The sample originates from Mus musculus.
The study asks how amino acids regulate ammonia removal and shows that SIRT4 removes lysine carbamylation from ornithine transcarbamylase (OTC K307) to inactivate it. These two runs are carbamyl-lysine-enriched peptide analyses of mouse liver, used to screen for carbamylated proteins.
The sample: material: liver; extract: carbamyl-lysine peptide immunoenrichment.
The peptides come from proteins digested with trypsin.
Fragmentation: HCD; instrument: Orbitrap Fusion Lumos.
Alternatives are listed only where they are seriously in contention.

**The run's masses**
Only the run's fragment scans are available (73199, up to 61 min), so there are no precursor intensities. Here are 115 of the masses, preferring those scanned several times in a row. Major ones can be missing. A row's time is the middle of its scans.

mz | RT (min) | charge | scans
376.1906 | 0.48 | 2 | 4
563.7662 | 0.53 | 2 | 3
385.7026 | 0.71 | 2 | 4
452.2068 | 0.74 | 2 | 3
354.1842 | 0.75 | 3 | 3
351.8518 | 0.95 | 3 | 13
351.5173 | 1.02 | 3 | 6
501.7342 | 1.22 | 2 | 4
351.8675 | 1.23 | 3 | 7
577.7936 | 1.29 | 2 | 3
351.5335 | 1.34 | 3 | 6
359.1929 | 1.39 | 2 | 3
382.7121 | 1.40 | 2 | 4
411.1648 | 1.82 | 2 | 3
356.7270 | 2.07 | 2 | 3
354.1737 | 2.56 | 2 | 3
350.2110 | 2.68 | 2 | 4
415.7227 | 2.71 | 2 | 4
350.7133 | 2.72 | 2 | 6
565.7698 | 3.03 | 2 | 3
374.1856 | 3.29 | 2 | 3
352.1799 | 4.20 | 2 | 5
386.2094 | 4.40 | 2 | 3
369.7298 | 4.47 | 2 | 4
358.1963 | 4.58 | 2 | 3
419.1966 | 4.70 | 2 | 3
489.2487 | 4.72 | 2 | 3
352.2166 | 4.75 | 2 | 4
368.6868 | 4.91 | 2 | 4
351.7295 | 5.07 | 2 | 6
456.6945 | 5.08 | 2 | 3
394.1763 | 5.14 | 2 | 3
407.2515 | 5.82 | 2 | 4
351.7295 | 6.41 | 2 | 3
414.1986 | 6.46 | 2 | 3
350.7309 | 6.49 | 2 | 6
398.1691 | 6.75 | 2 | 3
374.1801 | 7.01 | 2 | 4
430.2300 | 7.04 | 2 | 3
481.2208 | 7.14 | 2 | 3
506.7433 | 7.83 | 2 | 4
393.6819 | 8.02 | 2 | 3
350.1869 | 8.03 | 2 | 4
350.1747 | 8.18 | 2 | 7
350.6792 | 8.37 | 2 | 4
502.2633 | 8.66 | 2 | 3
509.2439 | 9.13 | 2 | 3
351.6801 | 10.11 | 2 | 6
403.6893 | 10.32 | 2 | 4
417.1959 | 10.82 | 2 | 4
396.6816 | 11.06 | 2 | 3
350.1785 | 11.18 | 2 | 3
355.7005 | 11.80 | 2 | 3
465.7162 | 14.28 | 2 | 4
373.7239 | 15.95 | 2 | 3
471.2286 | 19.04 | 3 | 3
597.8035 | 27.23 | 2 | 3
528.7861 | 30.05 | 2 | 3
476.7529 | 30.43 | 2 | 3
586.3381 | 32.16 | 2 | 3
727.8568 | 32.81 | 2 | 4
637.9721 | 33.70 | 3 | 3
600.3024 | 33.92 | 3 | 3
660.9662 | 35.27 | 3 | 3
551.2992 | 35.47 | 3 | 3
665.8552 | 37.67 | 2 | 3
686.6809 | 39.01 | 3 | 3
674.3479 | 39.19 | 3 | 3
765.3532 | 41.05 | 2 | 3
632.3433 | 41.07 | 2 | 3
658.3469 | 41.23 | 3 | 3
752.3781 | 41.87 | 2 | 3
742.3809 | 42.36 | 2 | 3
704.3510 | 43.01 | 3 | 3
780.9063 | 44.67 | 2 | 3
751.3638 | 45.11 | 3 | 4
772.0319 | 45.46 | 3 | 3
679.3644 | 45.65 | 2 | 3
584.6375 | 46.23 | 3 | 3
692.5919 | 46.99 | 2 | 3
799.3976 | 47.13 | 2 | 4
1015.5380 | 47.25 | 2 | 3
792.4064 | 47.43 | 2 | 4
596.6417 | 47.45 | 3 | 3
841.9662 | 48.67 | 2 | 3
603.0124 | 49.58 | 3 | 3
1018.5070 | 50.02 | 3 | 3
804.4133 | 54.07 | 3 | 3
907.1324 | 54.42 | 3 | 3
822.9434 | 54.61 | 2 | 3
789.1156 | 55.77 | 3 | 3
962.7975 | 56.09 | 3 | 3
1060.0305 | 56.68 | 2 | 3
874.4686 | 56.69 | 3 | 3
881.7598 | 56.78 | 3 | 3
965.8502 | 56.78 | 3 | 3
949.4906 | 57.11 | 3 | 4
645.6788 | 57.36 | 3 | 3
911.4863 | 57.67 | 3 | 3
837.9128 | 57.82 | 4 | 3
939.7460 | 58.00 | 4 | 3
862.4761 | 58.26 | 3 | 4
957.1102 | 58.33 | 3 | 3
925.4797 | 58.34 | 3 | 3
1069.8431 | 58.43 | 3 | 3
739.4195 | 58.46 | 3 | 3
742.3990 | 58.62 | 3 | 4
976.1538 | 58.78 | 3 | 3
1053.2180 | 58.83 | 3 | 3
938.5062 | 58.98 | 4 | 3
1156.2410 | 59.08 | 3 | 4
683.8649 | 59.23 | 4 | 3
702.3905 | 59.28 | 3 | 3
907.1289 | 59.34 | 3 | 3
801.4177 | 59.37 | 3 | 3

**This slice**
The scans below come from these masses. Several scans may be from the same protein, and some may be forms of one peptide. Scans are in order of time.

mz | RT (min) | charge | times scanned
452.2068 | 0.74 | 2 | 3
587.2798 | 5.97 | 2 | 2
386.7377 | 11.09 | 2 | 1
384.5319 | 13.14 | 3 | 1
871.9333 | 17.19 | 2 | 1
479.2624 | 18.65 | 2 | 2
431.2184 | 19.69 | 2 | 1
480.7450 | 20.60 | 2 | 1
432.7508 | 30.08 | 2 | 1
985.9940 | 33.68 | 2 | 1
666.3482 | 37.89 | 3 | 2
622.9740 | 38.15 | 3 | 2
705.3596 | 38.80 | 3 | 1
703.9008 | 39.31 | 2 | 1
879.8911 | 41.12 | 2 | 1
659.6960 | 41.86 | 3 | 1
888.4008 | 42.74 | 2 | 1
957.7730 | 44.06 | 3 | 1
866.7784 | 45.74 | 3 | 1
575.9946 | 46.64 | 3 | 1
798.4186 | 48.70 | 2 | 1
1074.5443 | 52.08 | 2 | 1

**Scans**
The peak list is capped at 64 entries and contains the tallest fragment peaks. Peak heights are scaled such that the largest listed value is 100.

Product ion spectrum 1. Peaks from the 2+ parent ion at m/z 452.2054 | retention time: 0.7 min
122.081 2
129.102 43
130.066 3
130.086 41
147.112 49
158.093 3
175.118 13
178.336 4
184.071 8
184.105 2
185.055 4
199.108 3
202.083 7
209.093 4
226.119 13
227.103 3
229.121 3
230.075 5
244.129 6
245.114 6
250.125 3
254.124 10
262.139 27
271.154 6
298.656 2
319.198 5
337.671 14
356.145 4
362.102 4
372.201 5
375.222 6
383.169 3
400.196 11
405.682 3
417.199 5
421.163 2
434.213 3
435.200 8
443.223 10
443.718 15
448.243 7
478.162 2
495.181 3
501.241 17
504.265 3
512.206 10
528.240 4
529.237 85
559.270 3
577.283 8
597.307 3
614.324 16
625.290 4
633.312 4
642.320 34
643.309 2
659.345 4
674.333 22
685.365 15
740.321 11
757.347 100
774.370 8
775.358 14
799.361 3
Top hit: NDPEETAK
Certainty: confident, 99%
Other candidates: none
Assignments: 147.112 is y1+, 129.102 is y1-H2O+, 130.086 is y1-NH3+, 674.333 is y6+, 337.671 is y6++, 577.283 is y5+, 448.243 is y4+, 202.083 is a2+, 230.075 is b2+, 319.198 is y3+, 356.145 is int(PEE), 559.270 is y5-H2O+
Looks chimeric with: NREELDK [z=2] - 262.139 is y2+, 375.222 is y3+, 400.196 is b3+, 504.265 is y4+, 529.237 is b4+, 633.312 is y5+, 642.320 is b5+, 757.347 is b6+

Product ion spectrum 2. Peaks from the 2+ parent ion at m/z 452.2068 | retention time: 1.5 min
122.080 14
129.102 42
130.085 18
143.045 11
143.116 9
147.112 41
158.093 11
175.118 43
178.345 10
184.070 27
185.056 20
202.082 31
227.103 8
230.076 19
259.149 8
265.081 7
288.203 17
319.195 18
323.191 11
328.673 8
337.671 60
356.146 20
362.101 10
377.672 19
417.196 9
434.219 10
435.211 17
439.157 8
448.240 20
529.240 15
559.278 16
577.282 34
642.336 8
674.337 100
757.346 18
Same precursor as scan 1. Recurring here: scan 1's b2+, y1+, y3+, y4+, y5+, y6+ and y6++.
Top hit: NDPEETAK
Certainty: confident, 99%
Other candidates: none
Assignments: 674.337 is y6+, 337.671 is y6++, 129.102 is y1-H2O+, 147.112 is y1+, 577.282 is y5+, 202.082 is a2+, 448.240 is y4+, 356.146 is int(PEE), 230.076 is b2+, 319.195 is y3+, 130.085 is y1-NH3+, 227.103 is int(PE)

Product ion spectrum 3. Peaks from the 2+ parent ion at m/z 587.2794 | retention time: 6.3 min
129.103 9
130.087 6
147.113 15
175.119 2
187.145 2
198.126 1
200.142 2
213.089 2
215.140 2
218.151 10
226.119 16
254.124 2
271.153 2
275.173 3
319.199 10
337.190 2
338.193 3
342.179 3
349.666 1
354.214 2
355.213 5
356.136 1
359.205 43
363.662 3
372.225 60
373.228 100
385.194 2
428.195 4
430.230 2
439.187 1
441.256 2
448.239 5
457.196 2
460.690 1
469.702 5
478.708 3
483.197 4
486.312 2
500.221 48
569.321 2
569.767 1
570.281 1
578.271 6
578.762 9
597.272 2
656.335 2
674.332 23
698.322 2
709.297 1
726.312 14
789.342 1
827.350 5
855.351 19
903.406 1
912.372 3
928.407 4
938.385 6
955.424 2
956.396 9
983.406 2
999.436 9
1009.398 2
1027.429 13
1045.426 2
Relative to scan 2, the neutral mass is about 270.15 Da heavier. Recurring here: scan 2's y1+, y3+, y4+ and y6+. Moved by the same mass: that scan's b2+ to 500.221 (b4+ here).
Top hit: NRNDPEETAK
Certainty: confident, 99%
Other candidates: none
Assignments: 500.221 is b4+, 674.332 is y6+, 855.351 is b7+, 147.113 is y1+, 726.312 is b6+, 1027.429 is b9+, 319.199 is y3+, 218.151 is y2+, 956.396 is b8+, 129.103 is y1-H2O+, 578.762 is parent-NH3++, 130.087 is y1-NH3+, 938.385 is b8-H2O+, 578.271 is parent-H2O++, 448.239 is y4+, 469.702 is b8-H2O++, 928.407 is a8+, 483.197 is b4-NH3+, 478.708 is b8++, 363.662 is b6++, 597.272 is b5+, 656.335 is y6-H2O+, 430.230 is y4-H2O+, 213.089 is int(DP), 254.124 is b2-NH3+, 457.196 is int(PEET), 698.322 is a6+, 385.194 is b3+, 271.153 is b2+, 903.406 is y8+, 709.297 is b6-NH3+

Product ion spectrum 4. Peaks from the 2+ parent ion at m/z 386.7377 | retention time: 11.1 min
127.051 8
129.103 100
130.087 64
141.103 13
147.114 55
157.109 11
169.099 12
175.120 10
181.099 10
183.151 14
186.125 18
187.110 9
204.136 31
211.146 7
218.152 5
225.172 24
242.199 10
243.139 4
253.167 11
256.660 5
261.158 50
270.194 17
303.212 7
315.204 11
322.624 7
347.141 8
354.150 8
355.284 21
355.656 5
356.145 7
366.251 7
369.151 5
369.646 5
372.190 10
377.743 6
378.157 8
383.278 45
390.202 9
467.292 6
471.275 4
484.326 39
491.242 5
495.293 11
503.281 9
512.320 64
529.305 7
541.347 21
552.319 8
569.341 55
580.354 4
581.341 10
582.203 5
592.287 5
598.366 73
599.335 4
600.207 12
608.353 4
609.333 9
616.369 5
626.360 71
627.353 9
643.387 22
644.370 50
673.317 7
Top hit: RILEGGK
Certainty: confident, 99%
Other candidates: none
Assignments: 129.103 is y1-H2O+, 598.366 is y6-H2O+, 626.360 is b6+, 130.087 is y1-NH3+, 512.320 is b4+, 569.341 is b5+, 147.114 is y1+, 261.158 is y3+, 383.278 is b3+, 484.326 is a4+, 204.136 is y2+, 541.347 is a5+, 355.284 is a3+, 186.125 is y2-H2O+, 270.194 is b2+, 495.293 is b4-NH3+, 253.167 is b2-NH3+, 242.199 is a2+, 372.190 is y4-H2O+, 390.202 is y4+, 609.333 is b6-NH3+, 187.110 is y2-NH3+, 503.281 is y5+, 552.319 is b5-NH3+, 366.251 is b3-NH3+, 616.369 is y6+, 256.660 is b4++, 608.353 is b6-H2O+, 243.139 is y5-H2O++, 599.335 is y6-NH3+

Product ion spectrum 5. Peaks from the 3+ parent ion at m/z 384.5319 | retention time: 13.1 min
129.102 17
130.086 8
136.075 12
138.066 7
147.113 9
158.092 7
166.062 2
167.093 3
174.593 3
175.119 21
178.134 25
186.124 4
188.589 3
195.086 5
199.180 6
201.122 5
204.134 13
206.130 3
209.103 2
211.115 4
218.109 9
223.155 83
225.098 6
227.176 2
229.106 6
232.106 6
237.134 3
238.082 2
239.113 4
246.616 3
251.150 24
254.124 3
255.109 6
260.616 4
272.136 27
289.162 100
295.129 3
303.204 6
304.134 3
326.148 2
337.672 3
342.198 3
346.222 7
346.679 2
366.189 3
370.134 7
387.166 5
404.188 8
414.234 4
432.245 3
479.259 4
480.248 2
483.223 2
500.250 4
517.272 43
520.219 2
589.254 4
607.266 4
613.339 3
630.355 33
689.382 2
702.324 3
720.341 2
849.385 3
Top hit: SHTHGSLEVGK
Certainty: probable, 90%
Other candidates: none
Assignments: 129.102 is y1-H2O+, 204.134 is y2+, 147.113 is y1+, 130.086 is y1-NH3+, 225.098 is b2+, 232.106 is b4++, 303.204 is y3+, 260.616 is b5++, 607.266 is b6+, 589.254 is b6-H2O+, 186.124 is y2-H2O+, 414.234 is y4-H2O+, 304.134 is b6++, 295.129 is b6-H2O++, 849.385 is b8+, 702.324 is b7-H2O+, 432.245 is y4+, 326.148 is b3+, 720.341 is b7+, 689.382 is y7+, 520.219 is b5+

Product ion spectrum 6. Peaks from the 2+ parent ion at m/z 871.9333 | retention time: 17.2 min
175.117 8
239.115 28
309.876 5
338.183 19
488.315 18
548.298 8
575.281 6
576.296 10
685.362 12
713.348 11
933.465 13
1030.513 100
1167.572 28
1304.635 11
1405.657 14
Top hit: THVTHHPGSEGDVTLR
Certainty: confident, 99%
Other candidates: none
Assignments: 1030.513 is y10+, 1167.572 is y11+, 239.115 is b2+, 338.183 is b3+, 488.315 is y4+, 1405.657 is y13+, 933.465 is y9+, 1304.635 is y12+, 713.348 is b6+, 576.296 is b5+, 548.298 is a5+, 175.117 is y1+, 575.281 is y11-H2O++

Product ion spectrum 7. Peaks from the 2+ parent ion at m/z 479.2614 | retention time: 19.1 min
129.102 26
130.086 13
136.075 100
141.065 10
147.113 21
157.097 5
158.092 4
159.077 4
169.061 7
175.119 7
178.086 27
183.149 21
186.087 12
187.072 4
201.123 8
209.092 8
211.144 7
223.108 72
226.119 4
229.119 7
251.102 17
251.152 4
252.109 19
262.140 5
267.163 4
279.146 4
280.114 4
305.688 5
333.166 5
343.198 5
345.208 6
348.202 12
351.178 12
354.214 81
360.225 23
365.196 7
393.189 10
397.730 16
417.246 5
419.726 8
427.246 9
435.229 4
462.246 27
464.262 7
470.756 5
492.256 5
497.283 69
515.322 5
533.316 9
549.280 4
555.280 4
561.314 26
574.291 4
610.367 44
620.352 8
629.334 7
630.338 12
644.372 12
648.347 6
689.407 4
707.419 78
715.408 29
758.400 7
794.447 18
Top hit: YSPLHNVK
Certainty: confident, 99%
Other candidates: none
Assignments: 136.075 is imm Y, 354.214 is y6++, 707.419 is y6+, 223.108 is a2+, 497.283 is y4+, 610.367 is y5+, 462.246 is int(PLHN), 129.102 is y1-H2O+, 561.314 is int(PLHNV), 360.225 is y3+, 183.149 is int(PL-CO), 147.113 is y1+, 252.109 is int(HN), 794.447 is y7+, 251.102 is b2+, 397.730 is y7++, 130.086 is y1-NH3+, 348.202 is int(PLH), 351.178 is int(HNV), 365.196 is int(LHN), 211.144 is int(PL), 464.262 is int(LHNV), 305.688 is y5++, 343.198 is y3-NH3+, 251.152 is int(LH)

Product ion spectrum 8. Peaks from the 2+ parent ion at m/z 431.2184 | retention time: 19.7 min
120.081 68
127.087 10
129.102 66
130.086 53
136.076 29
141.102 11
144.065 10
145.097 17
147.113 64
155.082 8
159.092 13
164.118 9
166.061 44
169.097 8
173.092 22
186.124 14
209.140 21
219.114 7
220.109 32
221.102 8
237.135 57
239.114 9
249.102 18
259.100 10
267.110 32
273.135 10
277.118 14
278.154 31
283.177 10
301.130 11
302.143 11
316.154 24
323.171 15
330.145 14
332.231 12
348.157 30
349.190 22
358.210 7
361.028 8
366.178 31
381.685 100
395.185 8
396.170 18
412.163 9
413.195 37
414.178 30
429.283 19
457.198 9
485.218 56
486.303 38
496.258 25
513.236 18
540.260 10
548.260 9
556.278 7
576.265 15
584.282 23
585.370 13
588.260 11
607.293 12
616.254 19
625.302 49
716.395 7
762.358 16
Top hit: VHEFAMK
Certainty: confident, 99%
Other candidates: none
Assignments: 381.685 is y6++, 120.081 is imm F, 129.102 is y1-H2O+, 147.113 is y1+, 237.135 is b2+, 485.218 is int(HEFA), 130.086 is y1-NH3+, 625.302 is y5+, 267.110 is int(HE), 278.154 is y2+, 366.178 is b3+, 348.157 is int(EFA), 414.178 is int(HEF), 496.258 is y4+, 584.282 is b5+, 349.190 is y3+, 209.140 is a2+, 396.170 is int(HEF-H2O), 762.358 is y6+, 277.118 is int(EF), 330.145 is int(EFA-H2O), 607.293 is y5-H2O+, 239.114 is int(HE-CO), 219.114 is int(FA)

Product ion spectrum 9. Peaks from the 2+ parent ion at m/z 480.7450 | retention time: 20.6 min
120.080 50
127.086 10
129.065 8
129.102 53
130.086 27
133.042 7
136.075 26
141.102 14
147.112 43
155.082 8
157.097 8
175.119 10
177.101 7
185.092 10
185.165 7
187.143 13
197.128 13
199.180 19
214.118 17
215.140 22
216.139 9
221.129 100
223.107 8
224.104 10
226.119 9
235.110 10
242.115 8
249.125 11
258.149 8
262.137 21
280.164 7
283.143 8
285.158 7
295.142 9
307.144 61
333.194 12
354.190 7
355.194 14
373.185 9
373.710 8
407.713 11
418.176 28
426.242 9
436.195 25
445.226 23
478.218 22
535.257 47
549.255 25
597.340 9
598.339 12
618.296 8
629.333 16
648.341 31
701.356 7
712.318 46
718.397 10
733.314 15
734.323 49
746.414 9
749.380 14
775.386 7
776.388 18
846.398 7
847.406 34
Top hit: AGT[Dehydrated]TLVEC[Carbamidomethyl]K
Certainty: probable, 85%
Other candidates: none
Assignments: 307.144 is y2+, 129.102 is y1-H2O+, 535.257 is y4+, 147.112 is y1+, 648.341 is y5+, 418.176 is y3-H2O+, 130.086 is y1-NH3+, 445.226 is y8++, 749.380 is y6+, 407.713 is y7-H2O++, 224.104 is int(GT[Dehydrated]T-H2O), 295.142 is b4-H2O+, 426.242 is b5+, 129.065 is b2+, 242.115 is int(GT[Dehydrated]T), 133.042 is imm C(cam)

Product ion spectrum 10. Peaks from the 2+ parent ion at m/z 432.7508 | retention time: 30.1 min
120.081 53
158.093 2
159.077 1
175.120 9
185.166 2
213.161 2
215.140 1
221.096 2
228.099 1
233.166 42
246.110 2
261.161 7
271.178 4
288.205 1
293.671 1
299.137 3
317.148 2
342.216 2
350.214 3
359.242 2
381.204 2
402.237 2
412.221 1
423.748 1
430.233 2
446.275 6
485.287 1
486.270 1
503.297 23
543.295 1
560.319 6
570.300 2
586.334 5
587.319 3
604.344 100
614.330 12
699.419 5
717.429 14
Top hit: FLTGSALR
Certainty: confident, 99%
Other candidates: none
Assignments: 604.344 is y6+, 120.081 is imm F, 233.166 is a2+, 503.297 is y5+, 717.429 is y7+, 175.120 is y1+, 261.161 is b2+, 446.275 is y4+, 699.419 is y7-H2O+, 586.334 is y6-H2O+, 271.178 is y2-NH3+, 587.319 is y6-NH3+, 350.214 is y7-H2O++, 317.148 is int(TGSA), 359.242 is y3+, 158.093 is y1-NH3+, 342.216 is y3-NH3+, 246.110 is int(TGS), 288.205 is y2+, 228.099 is int(TGS-H2O), 293.671 is y6-H2O++, 159.077 is int(TG), 215.140 is int(LT), 423.748 is parent-H2O++, 486.270 is y5-NH3+, 485.287 is y5-H2O+

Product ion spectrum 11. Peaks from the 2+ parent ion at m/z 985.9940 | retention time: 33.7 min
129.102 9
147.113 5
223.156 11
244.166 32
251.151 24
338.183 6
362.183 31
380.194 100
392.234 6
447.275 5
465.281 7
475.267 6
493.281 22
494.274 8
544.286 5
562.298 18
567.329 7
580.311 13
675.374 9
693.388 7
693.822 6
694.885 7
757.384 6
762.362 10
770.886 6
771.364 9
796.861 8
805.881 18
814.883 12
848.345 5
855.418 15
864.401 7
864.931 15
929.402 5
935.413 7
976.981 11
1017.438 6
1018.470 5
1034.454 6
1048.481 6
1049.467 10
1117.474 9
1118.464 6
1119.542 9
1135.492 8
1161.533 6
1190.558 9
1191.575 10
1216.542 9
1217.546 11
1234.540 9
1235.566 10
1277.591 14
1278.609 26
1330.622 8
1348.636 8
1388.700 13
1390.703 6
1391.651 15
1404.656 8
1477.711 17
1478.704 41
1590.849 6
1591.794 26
Top hit: ELHLSLSATYC[Carbamidomethyl]GAHSVPK via the M+1 peak
Certainty: confident, 99%
Other candidates: none
Assignments: 380.194 is b3+, 1478.704 is y14+ isotope, 244.166 is y2+, 362.183 is b3-H2O+, 251.151 is int(LH), 493.281 is b4+, 562.298 is b5-H2O+, 1477.711 is y14+, 855.418 is y8+, 1277.591 is y12+, 580.311 is b5+, 223.156 is int(LH-CO), 976.981 is parent-NH3++, 675.374 is b6-H2O+, 1190.558 is y11+, 129.102 is y1-H2O+, 1119.542 is y10+, 465.281 is a4+, 693.388 is b6+, 567.329 is y5+, 475.267 is b4-H2O+, 1390.703 is y13+, 338.183 is int(HLS), 147.113 is y1+, 1018.470 is y9+

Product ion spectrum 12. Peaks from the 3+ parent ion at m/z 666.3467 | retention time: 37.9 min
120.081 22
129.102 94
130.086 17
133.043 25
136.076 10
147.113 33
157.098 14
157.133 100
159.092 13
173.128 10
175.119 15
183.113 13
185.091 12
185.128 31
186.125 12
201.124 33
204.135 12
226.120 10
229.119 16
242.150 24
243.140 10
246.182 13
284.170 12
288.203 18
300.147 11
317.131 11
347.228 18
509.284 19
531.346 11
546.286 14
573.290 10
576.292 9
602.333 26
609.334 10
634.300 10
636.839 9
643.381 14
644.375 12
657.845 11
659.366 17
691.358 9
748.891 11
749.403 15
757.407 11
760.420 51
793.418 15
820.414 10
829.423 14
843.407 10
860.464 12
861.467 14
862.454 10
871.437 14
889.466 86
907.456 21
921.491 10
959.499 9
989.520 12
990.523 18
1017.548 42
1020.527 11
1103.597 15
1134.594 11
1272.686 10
Top hit: AIGVC[Carbamidomethyl]PQHNVQFDALTVK
Certainty: confident, 99%
Other candidates: none
Assignments: 157.133 is a2+, 129.102 is y1-H2O+, 147.113 is y1+, 185.128 is b2+, 133.043 is imm C(cam), 242.150 is b3+, 120.081 is imm F, 347.228 is y3+, 130.086 is y1-NH3+, 246.182 is y2+, 1134.594 is y10+, 531.346 is y5+, 748.891 is y13++, 921.491 is y8+, 820.414 is y14-NH3++, 691.358 is y12-H2O++

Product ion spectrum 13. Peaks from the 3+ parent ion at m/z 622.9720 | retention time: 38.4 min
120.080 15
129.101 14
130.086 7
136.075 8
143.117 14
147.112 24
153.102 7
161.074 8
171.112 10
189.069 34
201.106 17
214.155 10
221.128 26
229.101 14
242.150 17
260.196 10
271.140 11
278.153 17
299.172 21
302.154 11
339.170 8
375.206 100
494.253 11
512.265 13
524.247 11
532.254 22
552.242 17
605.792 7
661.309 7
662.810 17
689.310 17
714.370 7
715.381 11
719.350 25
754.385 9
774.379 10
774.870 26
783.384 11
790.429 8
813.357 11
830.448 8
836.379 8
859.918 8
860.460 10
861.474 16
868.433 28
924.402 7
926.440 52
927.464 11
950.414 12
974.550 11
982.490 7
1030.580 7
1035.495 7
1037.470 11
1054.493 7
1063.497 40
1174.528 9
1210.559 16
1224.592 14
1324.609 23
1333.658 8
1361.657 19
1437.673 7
Top hit: MGLQINFHGDELHPMK
Certainty: confident, 99%
Other candidates: none
Assignments: 375.206 is y3+, 926.440 is y8+, 1063.497 is y9+, 189.069 is b2+, 868.433 is y15++, 774.870 is y13-NH3++, 719.350 is y12++, 147.112 is y1+, 1324.609 is y11+, 532.254 is y9++, 299.172 is int(GLQ), 201.106 is int(PM-CO), 662.810 is y11++, 278.153 is y2+, 242.150 is int(LQ), 1210.559 is y10+, 120.080 is imm F, 229.101 is int(PM), 143.117 is int(GL-CO), 129.101 is y1-H2O+, 512.265 is y4+, 302.154 is b3+, 494.253 is y4-H2O+, 783.384 is y13++, 774.379 is y13-H2O++, 171.112 is int(GL), 214.155 is int(LQ-CO), 754.385 is y6+, 161.074 is a2+, 859.918 is y15-NH3++, 130.086 is y1-NH3+, 605.792 is y10++

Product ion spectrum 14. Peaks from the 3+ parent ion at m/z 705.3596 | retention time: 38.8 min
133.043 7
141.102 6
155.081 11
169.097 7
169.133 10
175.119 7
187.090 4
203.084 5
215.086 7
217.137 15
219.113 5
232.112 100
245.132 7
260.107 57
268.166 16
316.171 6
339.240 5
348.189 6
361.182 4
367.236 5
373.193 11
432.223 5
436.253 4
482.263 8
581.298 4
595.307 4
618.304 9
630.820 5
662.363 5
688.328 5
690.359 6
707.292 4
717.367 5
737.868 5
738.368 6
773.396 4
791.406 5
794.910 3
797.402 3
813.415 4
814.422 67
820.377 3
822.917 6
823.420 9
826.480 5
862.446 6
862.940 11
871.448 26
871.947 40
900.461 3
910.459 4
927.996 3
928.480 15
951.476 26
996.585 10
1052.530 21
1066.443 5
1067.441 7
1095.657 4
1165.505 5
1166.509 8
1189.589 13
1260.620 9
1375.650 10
Top hit: C[Carbamidomethyl]VLPGLVDAHTHPVWAGER
Certainty: confident, 99%
Other candidates: none
Assignments: 232.112 is a2+, 814.422 is y7+, 260.107 is b2+, 871.947 is y16++ isotope, 871.448 is y16++, 951.476 is y8+, 1052.530 is y9+, 268.166 is int(LPG), 1189.589 is y10+, 862.940 is y16-NH3++, 373.193 is b3+, 155.081 is int(PG), 1375.650 is y12+, 618.304 is y5+, 823.420 is y15++ isotope, 1260.620 is y11+, 482.263 is int(PGLVD), 175.119 is y1+, 133.043 is a1+, 822.917 is y15++, 862.446 is y16-H2O++, 690.359 is b13-H2O++, 738.368 is y13++ isotope, 688.328 is y12++, 432.223 is y4+, 737.868 is y13++, 367.236 is int(VLPG), 630.820 is y11++, 717.367 is y6+, 361.182 is y3+, 581.298 is y16+++, 595.307 is y10++, 927.996 is y17++, 797.402 is y7-NH3+
Looks chimeric with: MALVGLGVSHSVLK [z=2] - 203.084 is b2+, 316.171 is b3+, 826.480 is y8+, 996.585 is y10+, 1095.657 is y11+

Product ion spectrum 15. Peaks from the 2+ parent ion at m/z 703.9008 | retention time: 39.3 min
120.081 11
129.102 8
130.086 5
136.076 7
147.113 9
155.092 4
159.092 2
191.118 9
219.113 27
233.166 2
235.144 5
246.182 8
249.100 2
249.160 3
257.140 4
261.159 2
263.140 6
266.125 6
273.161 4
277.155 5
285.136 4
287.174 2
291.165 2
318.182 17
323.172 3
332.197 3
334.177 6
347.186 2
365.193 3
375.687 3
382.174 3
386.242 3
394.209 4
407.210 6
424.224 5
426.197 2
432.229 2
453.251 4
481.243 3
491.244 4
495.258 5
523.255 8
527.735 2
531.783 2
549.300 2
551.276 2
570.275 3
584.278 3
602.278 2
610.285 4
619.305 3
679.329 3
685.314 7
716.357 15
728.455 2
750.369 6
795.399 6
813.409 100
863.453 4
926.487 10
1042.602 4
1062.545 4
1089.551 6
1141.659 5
Top hit: HQVWQAIQAVVK
Certainty: confident, 99%
Other candidates: none
Assignments: 147.113 is y1+, 129.102 is y1-H2O+, 246.182 is y2+, 266.125 is b2+, 750.369 is b6+, 1141.659 is y10+, 130.086 is y1-NH3+, 1042.602 is y9+, 863.453 is b7+, 1062.545 is b9+, 365.193 is b3+, 679.329 is b5+, 375.687 is b6++, 249.100 is b2-NH3+, 347.186 is b3-H2O+, 531.783 is b9++, 432.229 is b7++, 551.276 is b4+, 159.092 is imm W
Looks chimeric with: FAVYLPPQAESGK [z=2] - 219.113 is b2+, 291.165 is y3+, 318.182 is b3+, 481.243 is b4+, 491.244 is y5+, 619.305 is y6+, 716.357 is y7+, 813.409 is y8+, 926.487 is y9+, 1089.551 is y10+

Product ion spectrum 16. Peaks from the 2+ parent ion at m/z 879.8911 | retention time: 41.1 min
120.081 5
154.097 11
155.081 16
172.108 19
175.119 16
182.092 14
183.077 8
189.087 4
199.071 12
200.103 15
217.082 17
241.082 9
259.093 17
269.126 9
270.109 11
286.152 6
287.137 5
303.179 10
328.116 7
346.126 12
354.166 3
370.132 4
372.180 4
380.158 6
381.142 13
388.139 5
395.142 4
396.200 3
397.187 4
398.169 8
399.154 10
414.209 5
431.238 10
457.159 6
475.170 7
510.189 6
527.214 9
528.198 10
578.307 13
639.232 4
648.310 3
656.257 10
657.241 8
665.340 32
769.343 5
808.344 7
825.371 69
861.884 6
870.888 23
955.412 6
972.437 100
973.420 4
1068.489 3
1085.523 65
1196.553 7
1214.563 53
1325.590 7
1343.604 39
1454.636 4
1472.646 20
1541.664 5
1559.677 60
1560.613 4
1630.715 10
Top hit: QASEEELFC[Carbamidomethyl]SFQQR
Certainty: confident, 99%
Other candidates: none
Assignments: 972.437 is y7+, 825.371 is y6+, 1085.523 is y8+, 1559.677 is y12+, 1214.563 is y9+, 1343.604 is y10+, 665.340 is y5+, 870.888 is parent-H2O++, 1472.646 is y11+, 172.108 is a2+, 259.093 is int(EE), 217.082 is int(SE), 175.119 is y1+, 200.103 is b2+, 182.092 is b2-H2O+, 578.307 is y4+, 346.126 is int(SEE), 199.071 is int(SE-H2O), 270.109 is b3-NH3+, 431.238 is y3+, 528.198 is b5-NH3+, 399.154 is b4-NH3+, 656.257 is b6-H2O+, 1630.715 is y13+, 303.179 is y2+, 241.082 is int(EE-H2O), 269.126 is b3-H2O+, 527.214 is b5-H2O+, 398.169 is b4-H2O+, 657.241 is b6-NH3+, 183.077 is b2-NH3+, 328.116 is int(SEE-H2O), 475.170 is int(SEEE), 1325.590 is y10-H2O+, 808.344 is y6-NH3+, 1196.553 is y9-H2O+, 955.412 is y7-NH3+, 286.152 is y2-NH3+, 1541.664 is y12-H2O+, 769.343 is b7-H2O+, 414.209 is y3-NH3+, 388.139 is int(EEE), 120.081 is imm F, 287.137 is b3+, 1454.636 is y11-H2O+, 372.180 is int(EEL), 395.142 is int(FC[Carbamidomethyl]S), 189.087 is int(SE-CO), 648.310 is y5-NH3+, 354.166 is int(EEL-H2O), 1068.489 is y8-NH3+

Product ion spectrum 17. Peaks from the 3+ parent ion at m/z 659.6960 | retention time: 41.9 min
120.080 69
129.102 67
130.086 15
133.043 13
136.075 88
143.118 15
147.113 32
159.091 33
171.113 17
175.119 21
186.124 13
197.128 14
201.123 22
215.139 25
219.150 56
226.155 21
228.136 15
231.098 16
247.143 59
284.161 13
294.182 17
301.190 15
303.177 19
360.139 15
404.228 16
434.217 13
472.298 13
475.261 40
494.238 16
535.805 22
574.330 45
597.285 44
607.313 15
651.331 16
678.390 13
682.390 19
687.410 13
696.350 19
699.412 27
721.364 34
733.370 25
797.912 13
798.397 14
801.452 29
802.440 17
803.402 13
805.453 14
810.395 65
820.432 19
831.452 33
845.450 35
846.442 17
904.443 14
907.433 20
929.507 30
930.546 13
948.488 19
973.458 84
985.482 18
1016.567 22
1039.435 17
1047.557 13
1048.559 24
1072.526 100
Top hit: LHDQLNVQVQNLVAGATR via the M+1 peak
Certainty: confident, 99%
Other candidates: none
Assignments: 574.330 is y6+, 475.261 is y5+, 721.364 is b6+, 929.507 is y9+, 801.452 is y8+, 1048.559 is b9+ isotope, 175.119 is y1+, 820.432 is b7+, 948.488 is b8+, 404.228 is y4+, 494.238 is b4+, 607.313 is b5+, 687.410 is y7+, 803.402 is b7-NH3+, 1047.557 is b9+

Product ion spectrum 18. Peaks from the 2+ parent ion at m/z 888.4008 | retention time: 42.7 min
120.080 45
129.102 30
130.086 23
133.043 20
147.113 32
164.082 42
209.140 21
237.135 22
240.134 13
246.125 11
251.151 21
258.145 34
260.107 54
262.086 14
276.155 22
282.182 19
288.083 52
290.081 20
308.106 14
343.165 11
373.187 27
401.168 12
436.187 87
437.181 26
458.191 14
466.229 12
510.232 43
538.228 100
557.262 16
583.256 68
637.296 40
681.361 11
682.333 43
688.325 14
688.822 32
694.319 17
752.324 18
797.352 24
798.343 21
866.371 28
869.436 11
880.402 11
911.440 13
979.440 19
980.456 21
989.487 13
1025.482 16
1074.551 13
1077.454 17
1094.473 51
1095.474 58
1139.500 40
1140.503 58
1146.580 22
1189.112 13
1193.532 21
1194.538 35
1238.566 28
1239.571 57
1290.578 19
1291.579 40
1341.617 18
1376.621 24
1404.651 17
Top hit: N[Deamidated]GDLHVDNIDVFC[Carbamidomethyl]EK
Certainty: confident, 98%
Other candidates: none
Assignments: 538.228 is b5+, 436.187 is y3+, 583.256 is y4+, 1095.474 is b10+ isotope, 288.083 is b3+, 1094.473 is b10+, 120.080 is imm F, 510.232 is a5+, 682.333 is y5+, 1139.500 is y9+, 637.296 is b6+, 258.145 is y2-H2O+, 147.113 is y1+, 129.102 is y1-H2O+, 1238.566 is y10+, 866.371 is b8+, 797.352 is y6+, 130.086 is y1-NH3+, 237.135 is int(HV), 276.155 is y2+, 1193.532 is b11+, 209.140 is int(HV-CO), 251.151 is int(LH), 133.043 is imm C(cam), 290.081 is int(C[Carbamidomethyl]E), 979.440 is b9+, 752.324 is b7+, 1077.454 is b10-NH3+, 308.106 is int(FC[Carbamidomethyl]), 262.086 is int(C[Carbamidomethyl]E-CO), 688.325 is y11++, 458.191 is int(DNID), 401.168 is b4+

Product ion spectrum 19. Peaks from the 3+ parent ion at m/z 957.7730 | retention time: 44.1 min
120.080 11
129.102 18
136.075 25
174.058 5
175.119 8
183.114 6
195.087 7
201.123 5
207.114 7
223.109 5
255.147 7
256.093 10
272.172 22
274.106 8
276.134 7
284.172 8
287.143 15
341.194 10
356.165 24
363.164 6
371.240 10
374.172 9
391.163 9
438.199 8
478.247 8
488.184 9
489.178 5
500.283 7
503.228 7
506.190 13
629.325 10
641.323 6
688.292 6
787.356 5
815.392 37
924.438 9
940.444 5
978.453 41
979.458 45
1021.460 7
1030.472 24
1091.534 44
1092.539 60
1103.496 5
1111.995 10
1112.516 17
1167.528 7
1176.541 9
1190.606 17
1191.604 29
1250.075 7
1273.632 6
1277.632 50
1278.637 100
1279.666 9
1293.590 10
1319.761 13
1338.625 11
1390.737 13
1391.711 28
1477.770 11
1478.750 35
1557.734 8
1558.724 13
Top hit: [Acetyl]-MLSFQYPDVYRDETSVQEYHGHK
Certainty: confident, 99%
Other candidates: none
Assignments: 979.458 is y8-H2O+, 978.453 is b16-H2O++, 136.075 is imm Y, 356.165 is b3-H2O+, 1030.472 is y17++, 129.102 is y1-H2O+, 287.143 is b2+, 1558.724 is b12+ isotope, 120.080 is imm F, 1111.995 is y18++, 341.194 is y3+, 374.172 is b3+, 924.438 is y15++, 1557.734 is b12+, 478.247 is y4+, 284.172 is y2+, 1167.528 is y19-NH3++, 1021.460 is y17-H2O++, 503.228 is b4-H2O+, 363.164 is int(SFQ), 641.323 is y5+, 174.058 is b1+, 1103.496 is y18-NH3++

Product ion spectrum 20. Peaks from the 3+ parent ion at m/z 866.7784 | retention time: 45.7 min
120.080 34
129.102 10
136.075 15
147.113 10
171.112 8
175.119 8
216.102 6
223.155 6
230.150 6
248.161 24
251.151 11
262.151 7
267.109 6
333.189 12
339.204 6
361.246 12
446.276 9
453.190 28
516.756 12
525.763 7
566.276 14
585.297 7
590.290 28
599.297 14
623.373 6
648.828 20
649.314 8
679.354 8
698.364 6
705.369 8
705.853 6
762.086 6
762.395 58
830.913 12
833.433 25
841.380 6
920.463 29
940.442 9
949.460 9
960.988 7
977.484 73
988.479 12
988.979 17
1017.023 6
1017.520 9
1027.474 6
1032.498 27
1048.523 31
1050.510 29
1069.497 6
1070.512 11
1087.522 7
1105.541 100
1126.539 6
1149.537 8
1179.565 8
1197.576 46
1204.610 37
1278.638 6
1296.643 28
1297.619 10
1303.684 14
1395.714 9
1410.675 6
Top hit: WEHLIYQFGGHHELIDYVITK
Certainty: probable, 90%
Other candidates: none
Assignments: 120.080 is imm F, 453.190 is b3+, 248.161 is y2+, 988.979 is b16++ isotope, 136.075 is imm Y, 566.276 is b4+, 361.246 is y3+, 988.479 is b16++, 147.113 is y1+, 129.102 is y1-H2O+, 1017.520 is y17++ isotope, 679.354 is b5+, 623.373 is y5+, 230.150 is y2-H2O+, 1017.023 is y17++

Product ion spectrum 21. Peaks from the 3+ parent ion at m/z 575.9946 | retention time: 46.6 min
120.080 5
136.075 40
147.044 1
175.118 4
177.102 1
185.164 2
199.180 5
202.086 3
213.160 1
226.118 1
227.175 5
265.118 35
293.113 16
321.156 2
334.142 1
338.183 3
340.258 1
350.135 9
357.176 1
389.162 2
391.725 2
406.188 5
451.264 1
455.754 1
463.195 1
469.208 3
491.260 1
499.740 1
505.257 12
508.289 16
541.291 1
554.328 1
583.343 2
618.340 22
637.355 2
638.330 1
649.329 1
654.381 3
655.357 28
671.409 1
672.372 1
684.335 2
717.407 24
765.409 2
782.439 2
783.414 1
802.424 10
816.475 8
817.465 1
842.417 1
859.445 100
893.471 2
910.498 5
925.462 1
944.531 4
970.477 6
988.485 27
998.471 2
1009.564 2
Top hit: LLLENAQQVVLVC[Carbamidomethyl]AR
Certainty: confident, 99%
Other candidates: none
Assignments: 717.407 is y6+, 618.340 is y5+, 505.257 is y4+, 816.475 is y7+, 406.188 is y3+, 910.498 is b8+, 199.180 is a2+, 227.175 is b2+, 175.118 is y1+, 944.531 is y8+, 654.381 is b6+, 782.439 is b7+, 583.343 is b5+, 893.471 is b8-NH3+, 1009.564 is b9+, 765.409 is b7-NH3+, 389.162 is y3-NH3+, 637.355 is b6-NH3+, 357.176 is int(LEN), 340.258 is b3+
Looks chimeric with: YEGFFGLYR [z=2] - 293.113 is b2+, 338.183 is y2+, 350.135 is b3+, 451.264 is y3+, 508.289 is y4+, 655.357 is y5+, 802.424 is y6+, 859.445 is y7+, 988.485 is y8+

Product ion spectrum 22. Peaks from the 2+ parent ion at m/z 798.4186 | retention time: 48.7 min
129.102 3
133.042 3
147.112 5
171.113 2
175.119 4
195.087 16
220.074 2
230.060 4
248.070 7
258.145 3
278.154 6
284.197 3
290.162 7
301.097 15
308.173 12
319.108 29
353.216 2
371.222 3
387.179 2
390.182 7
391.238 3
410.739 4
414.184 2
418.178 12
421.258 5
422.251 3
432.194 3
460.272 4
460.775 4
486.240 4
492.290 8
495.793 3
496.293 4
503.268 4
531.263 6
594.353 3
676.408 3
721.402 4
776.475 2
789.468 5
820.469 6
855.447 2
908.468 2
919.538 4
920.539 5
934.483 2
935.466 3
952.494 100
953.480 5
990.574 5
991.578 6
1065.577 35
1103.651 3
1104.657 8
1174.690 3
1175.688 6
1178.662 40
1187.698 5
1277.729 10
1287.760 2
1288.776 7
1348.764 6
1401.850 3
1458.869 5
Top hit: C[Carbamidomethyl]SAVLLPTTAYMLR
Certainty: confident, 99%
Other candidates: none
Assignments: 952.494 is y8+, 1178.662 is y10+, 1065.577 is y9+, 319.108 is b3+, 301.097 is b3-H2O+, 418.178 is b4+, 1277.729 is y11+, 390.182 is a4+, 248.070 is b2+, 1348.764 is y12+, 531.263 is b5+, 503.268 is a5+, 230.060 is b2-H2O+, 175.119 is y1+, 258.145 is int(SAV), 284.197 is int(AVL), 935.466 is y8-NH3+, 133.042 is a1+, 220.074 is a2+, 171.113 is int(AV), 855.447 is y7+, 934.483 is y8-H2O+

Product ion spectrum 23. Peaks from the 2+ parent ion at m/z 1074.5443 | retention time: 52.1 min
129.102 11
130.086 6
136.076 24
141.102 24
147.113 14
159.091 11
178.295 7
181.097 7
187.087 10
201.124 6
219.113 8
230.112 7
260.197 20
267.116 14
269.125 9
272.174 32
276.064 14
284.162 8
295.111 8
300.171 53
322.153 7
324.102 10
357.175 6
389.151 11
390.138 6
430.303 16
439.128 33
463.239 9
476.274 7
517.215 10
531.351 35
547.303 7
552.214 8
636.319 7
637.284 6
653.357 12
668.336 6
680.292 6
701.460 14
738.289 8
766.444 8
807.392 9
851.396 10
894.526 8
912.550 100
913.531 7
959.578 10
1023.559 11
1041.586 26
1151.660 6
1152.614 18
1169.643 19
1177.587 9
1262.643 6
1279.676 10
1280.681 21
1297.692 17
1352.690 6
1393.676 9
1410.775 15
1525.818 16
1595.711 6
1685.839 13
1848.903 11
Top hit: LWYC[Carbamidomethyl]DLQQEPNGITGILK
Certainty: confident, 99%
Other candidates: none
Assignments: 912.550 is y9+, 300.171 is b2+, 531.351 is y5+, 439.128 is int(YC[Carbamidomethyl]D), 272.174 is a2+, 1041.586 is y10+, 136.076 is imm Y, 1280.681 is y12-NH3+, 260.197 is y2+, 1169.643 is y11+, 1152.614 is y11-NH3+, 1297.692 is y12+, 1525.818 is y14+, 430.303 is y4+, 1410.775 is y13+, 701.460 is y7+, 147.113 is y1+, 276.064 is int(C[Carbamidomethyl]D), 1685.839 is y15+, 389.151 is int(C[Carbamidomethyl]DL), 129.102 is y1-H2O+, 159.091 is imm W, 1848.903 is y16+, 324.102 is int(YC[Carbamidomethyl]), 1279.676 is y12-H2O+, 269.125 is int(PNG), 463.239 is b3+, 894.526 is y9-H2O+, 552.214 is int(YC[Carbamidomethyl]DL), 738.289 is b5+, 1151.660 is y11-H2O+, 130.086 is y1-NH3+, 357.175 is int(DLQ)

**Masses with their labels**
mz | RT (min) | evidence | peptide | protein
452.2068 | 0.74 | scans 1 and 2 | NDPEETAK | Mvp
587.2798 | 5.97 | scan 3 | NRNDPEETAK | Mvp
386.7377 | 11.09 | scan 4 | RILEGGK | Amdhd1
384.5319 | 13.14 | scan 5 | SHTHGSLEVGK | Amdhd1
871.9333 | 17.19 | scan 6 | THVTHHPGSEGDVTLR | H2-Q10
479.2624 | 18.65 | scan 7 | YSPLHNVK | Prep
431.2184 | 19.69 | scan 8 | VHEFAMK | Amdhd1
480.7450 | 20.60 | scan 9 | AGT[Dehydrated]TLVEC[Carbamidomethyl]K | Amdhd1
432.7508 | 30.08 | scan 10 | FLTGSALR | Amdhd1
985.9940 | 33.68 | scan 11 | ELHLSLSATYC[Carbamidomethyl]GAHSVPK via the M+1 peak | Amdhd1
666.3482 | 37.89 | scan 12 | AIGVC[Carbamidomethyl]PQHNVQFDALTVK | Abca6
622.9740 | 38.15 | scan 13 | MGLQINFHGDELHPMK | Amdhd1
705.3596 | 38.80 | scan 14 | C[Carbamidomethyl]VLPGLVDAHTHPVWAGER | Amdhd1
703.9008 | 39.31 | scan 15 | HQVWQAIQAVVK | Abca6
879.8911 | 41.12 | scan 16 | QASEEELFC[Carbamidomethyl]SFQQR | Amdhd1
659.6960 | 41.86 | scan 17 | LHDQLNVQVQNLVAGATR via the M+1 peak | Abca6
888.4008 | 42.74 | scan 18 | N[Deamidated]GDLHVDNIDVFC[Carbamidomethyl]EK | Amdhd1
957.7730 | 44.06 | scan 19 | [Acetyl]-MLSFQYPDVYRDETSVQEYHGHK | Prep
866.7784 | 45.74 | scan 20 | WEHLIYQFGGHHELIDYVITK | Amdhd1
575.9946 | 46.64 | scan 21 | LLLENAQQVVLVC[Carbamidomethyl]AR | Amdhd1
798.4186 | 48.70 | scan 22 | C[Carbamidomethyl]SAVLLPTTAYMLR | Amdhd1
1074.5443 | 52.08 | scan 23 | LWYC[Carbamidomethyl]DLQQEPNGITGILK | Prep

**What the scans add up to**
- Scans 1, 2 and 3: 2 peptides of Major vault protein (Mvp, Q9EQK5). These scans cover residues 551-560 of its 861 residues.
- Scans 4, 5, 8, 9, 10, 11, 13, 14, 16, 18, 20, 21 and 22: 13 peptides of Probable imidazolonepropionase (Amdhd1, Q9DBA8). These scans cover residues 7-21, 25-32, 78-103, 128-141, 148-156, 179-196, 221-235, 245-251, 253-268, 300-313, 377-387 and 399-419 of its 426 residues.
- Scans 7, 19 and 23: 3 peptides of Prolyl endopeptidase (Prep, Q9QUR6). These scans cover residues 1-23, 261-278 and 614-621 of its 710 residues.
- Scans 12, 15 and 17: 3 peptides of ATP-binding cassette sub-family A member 6 (Abca6, Q8K441). These scans cover residues 557-574, 1409-1426 and 1456-1467 of its 1624 residues.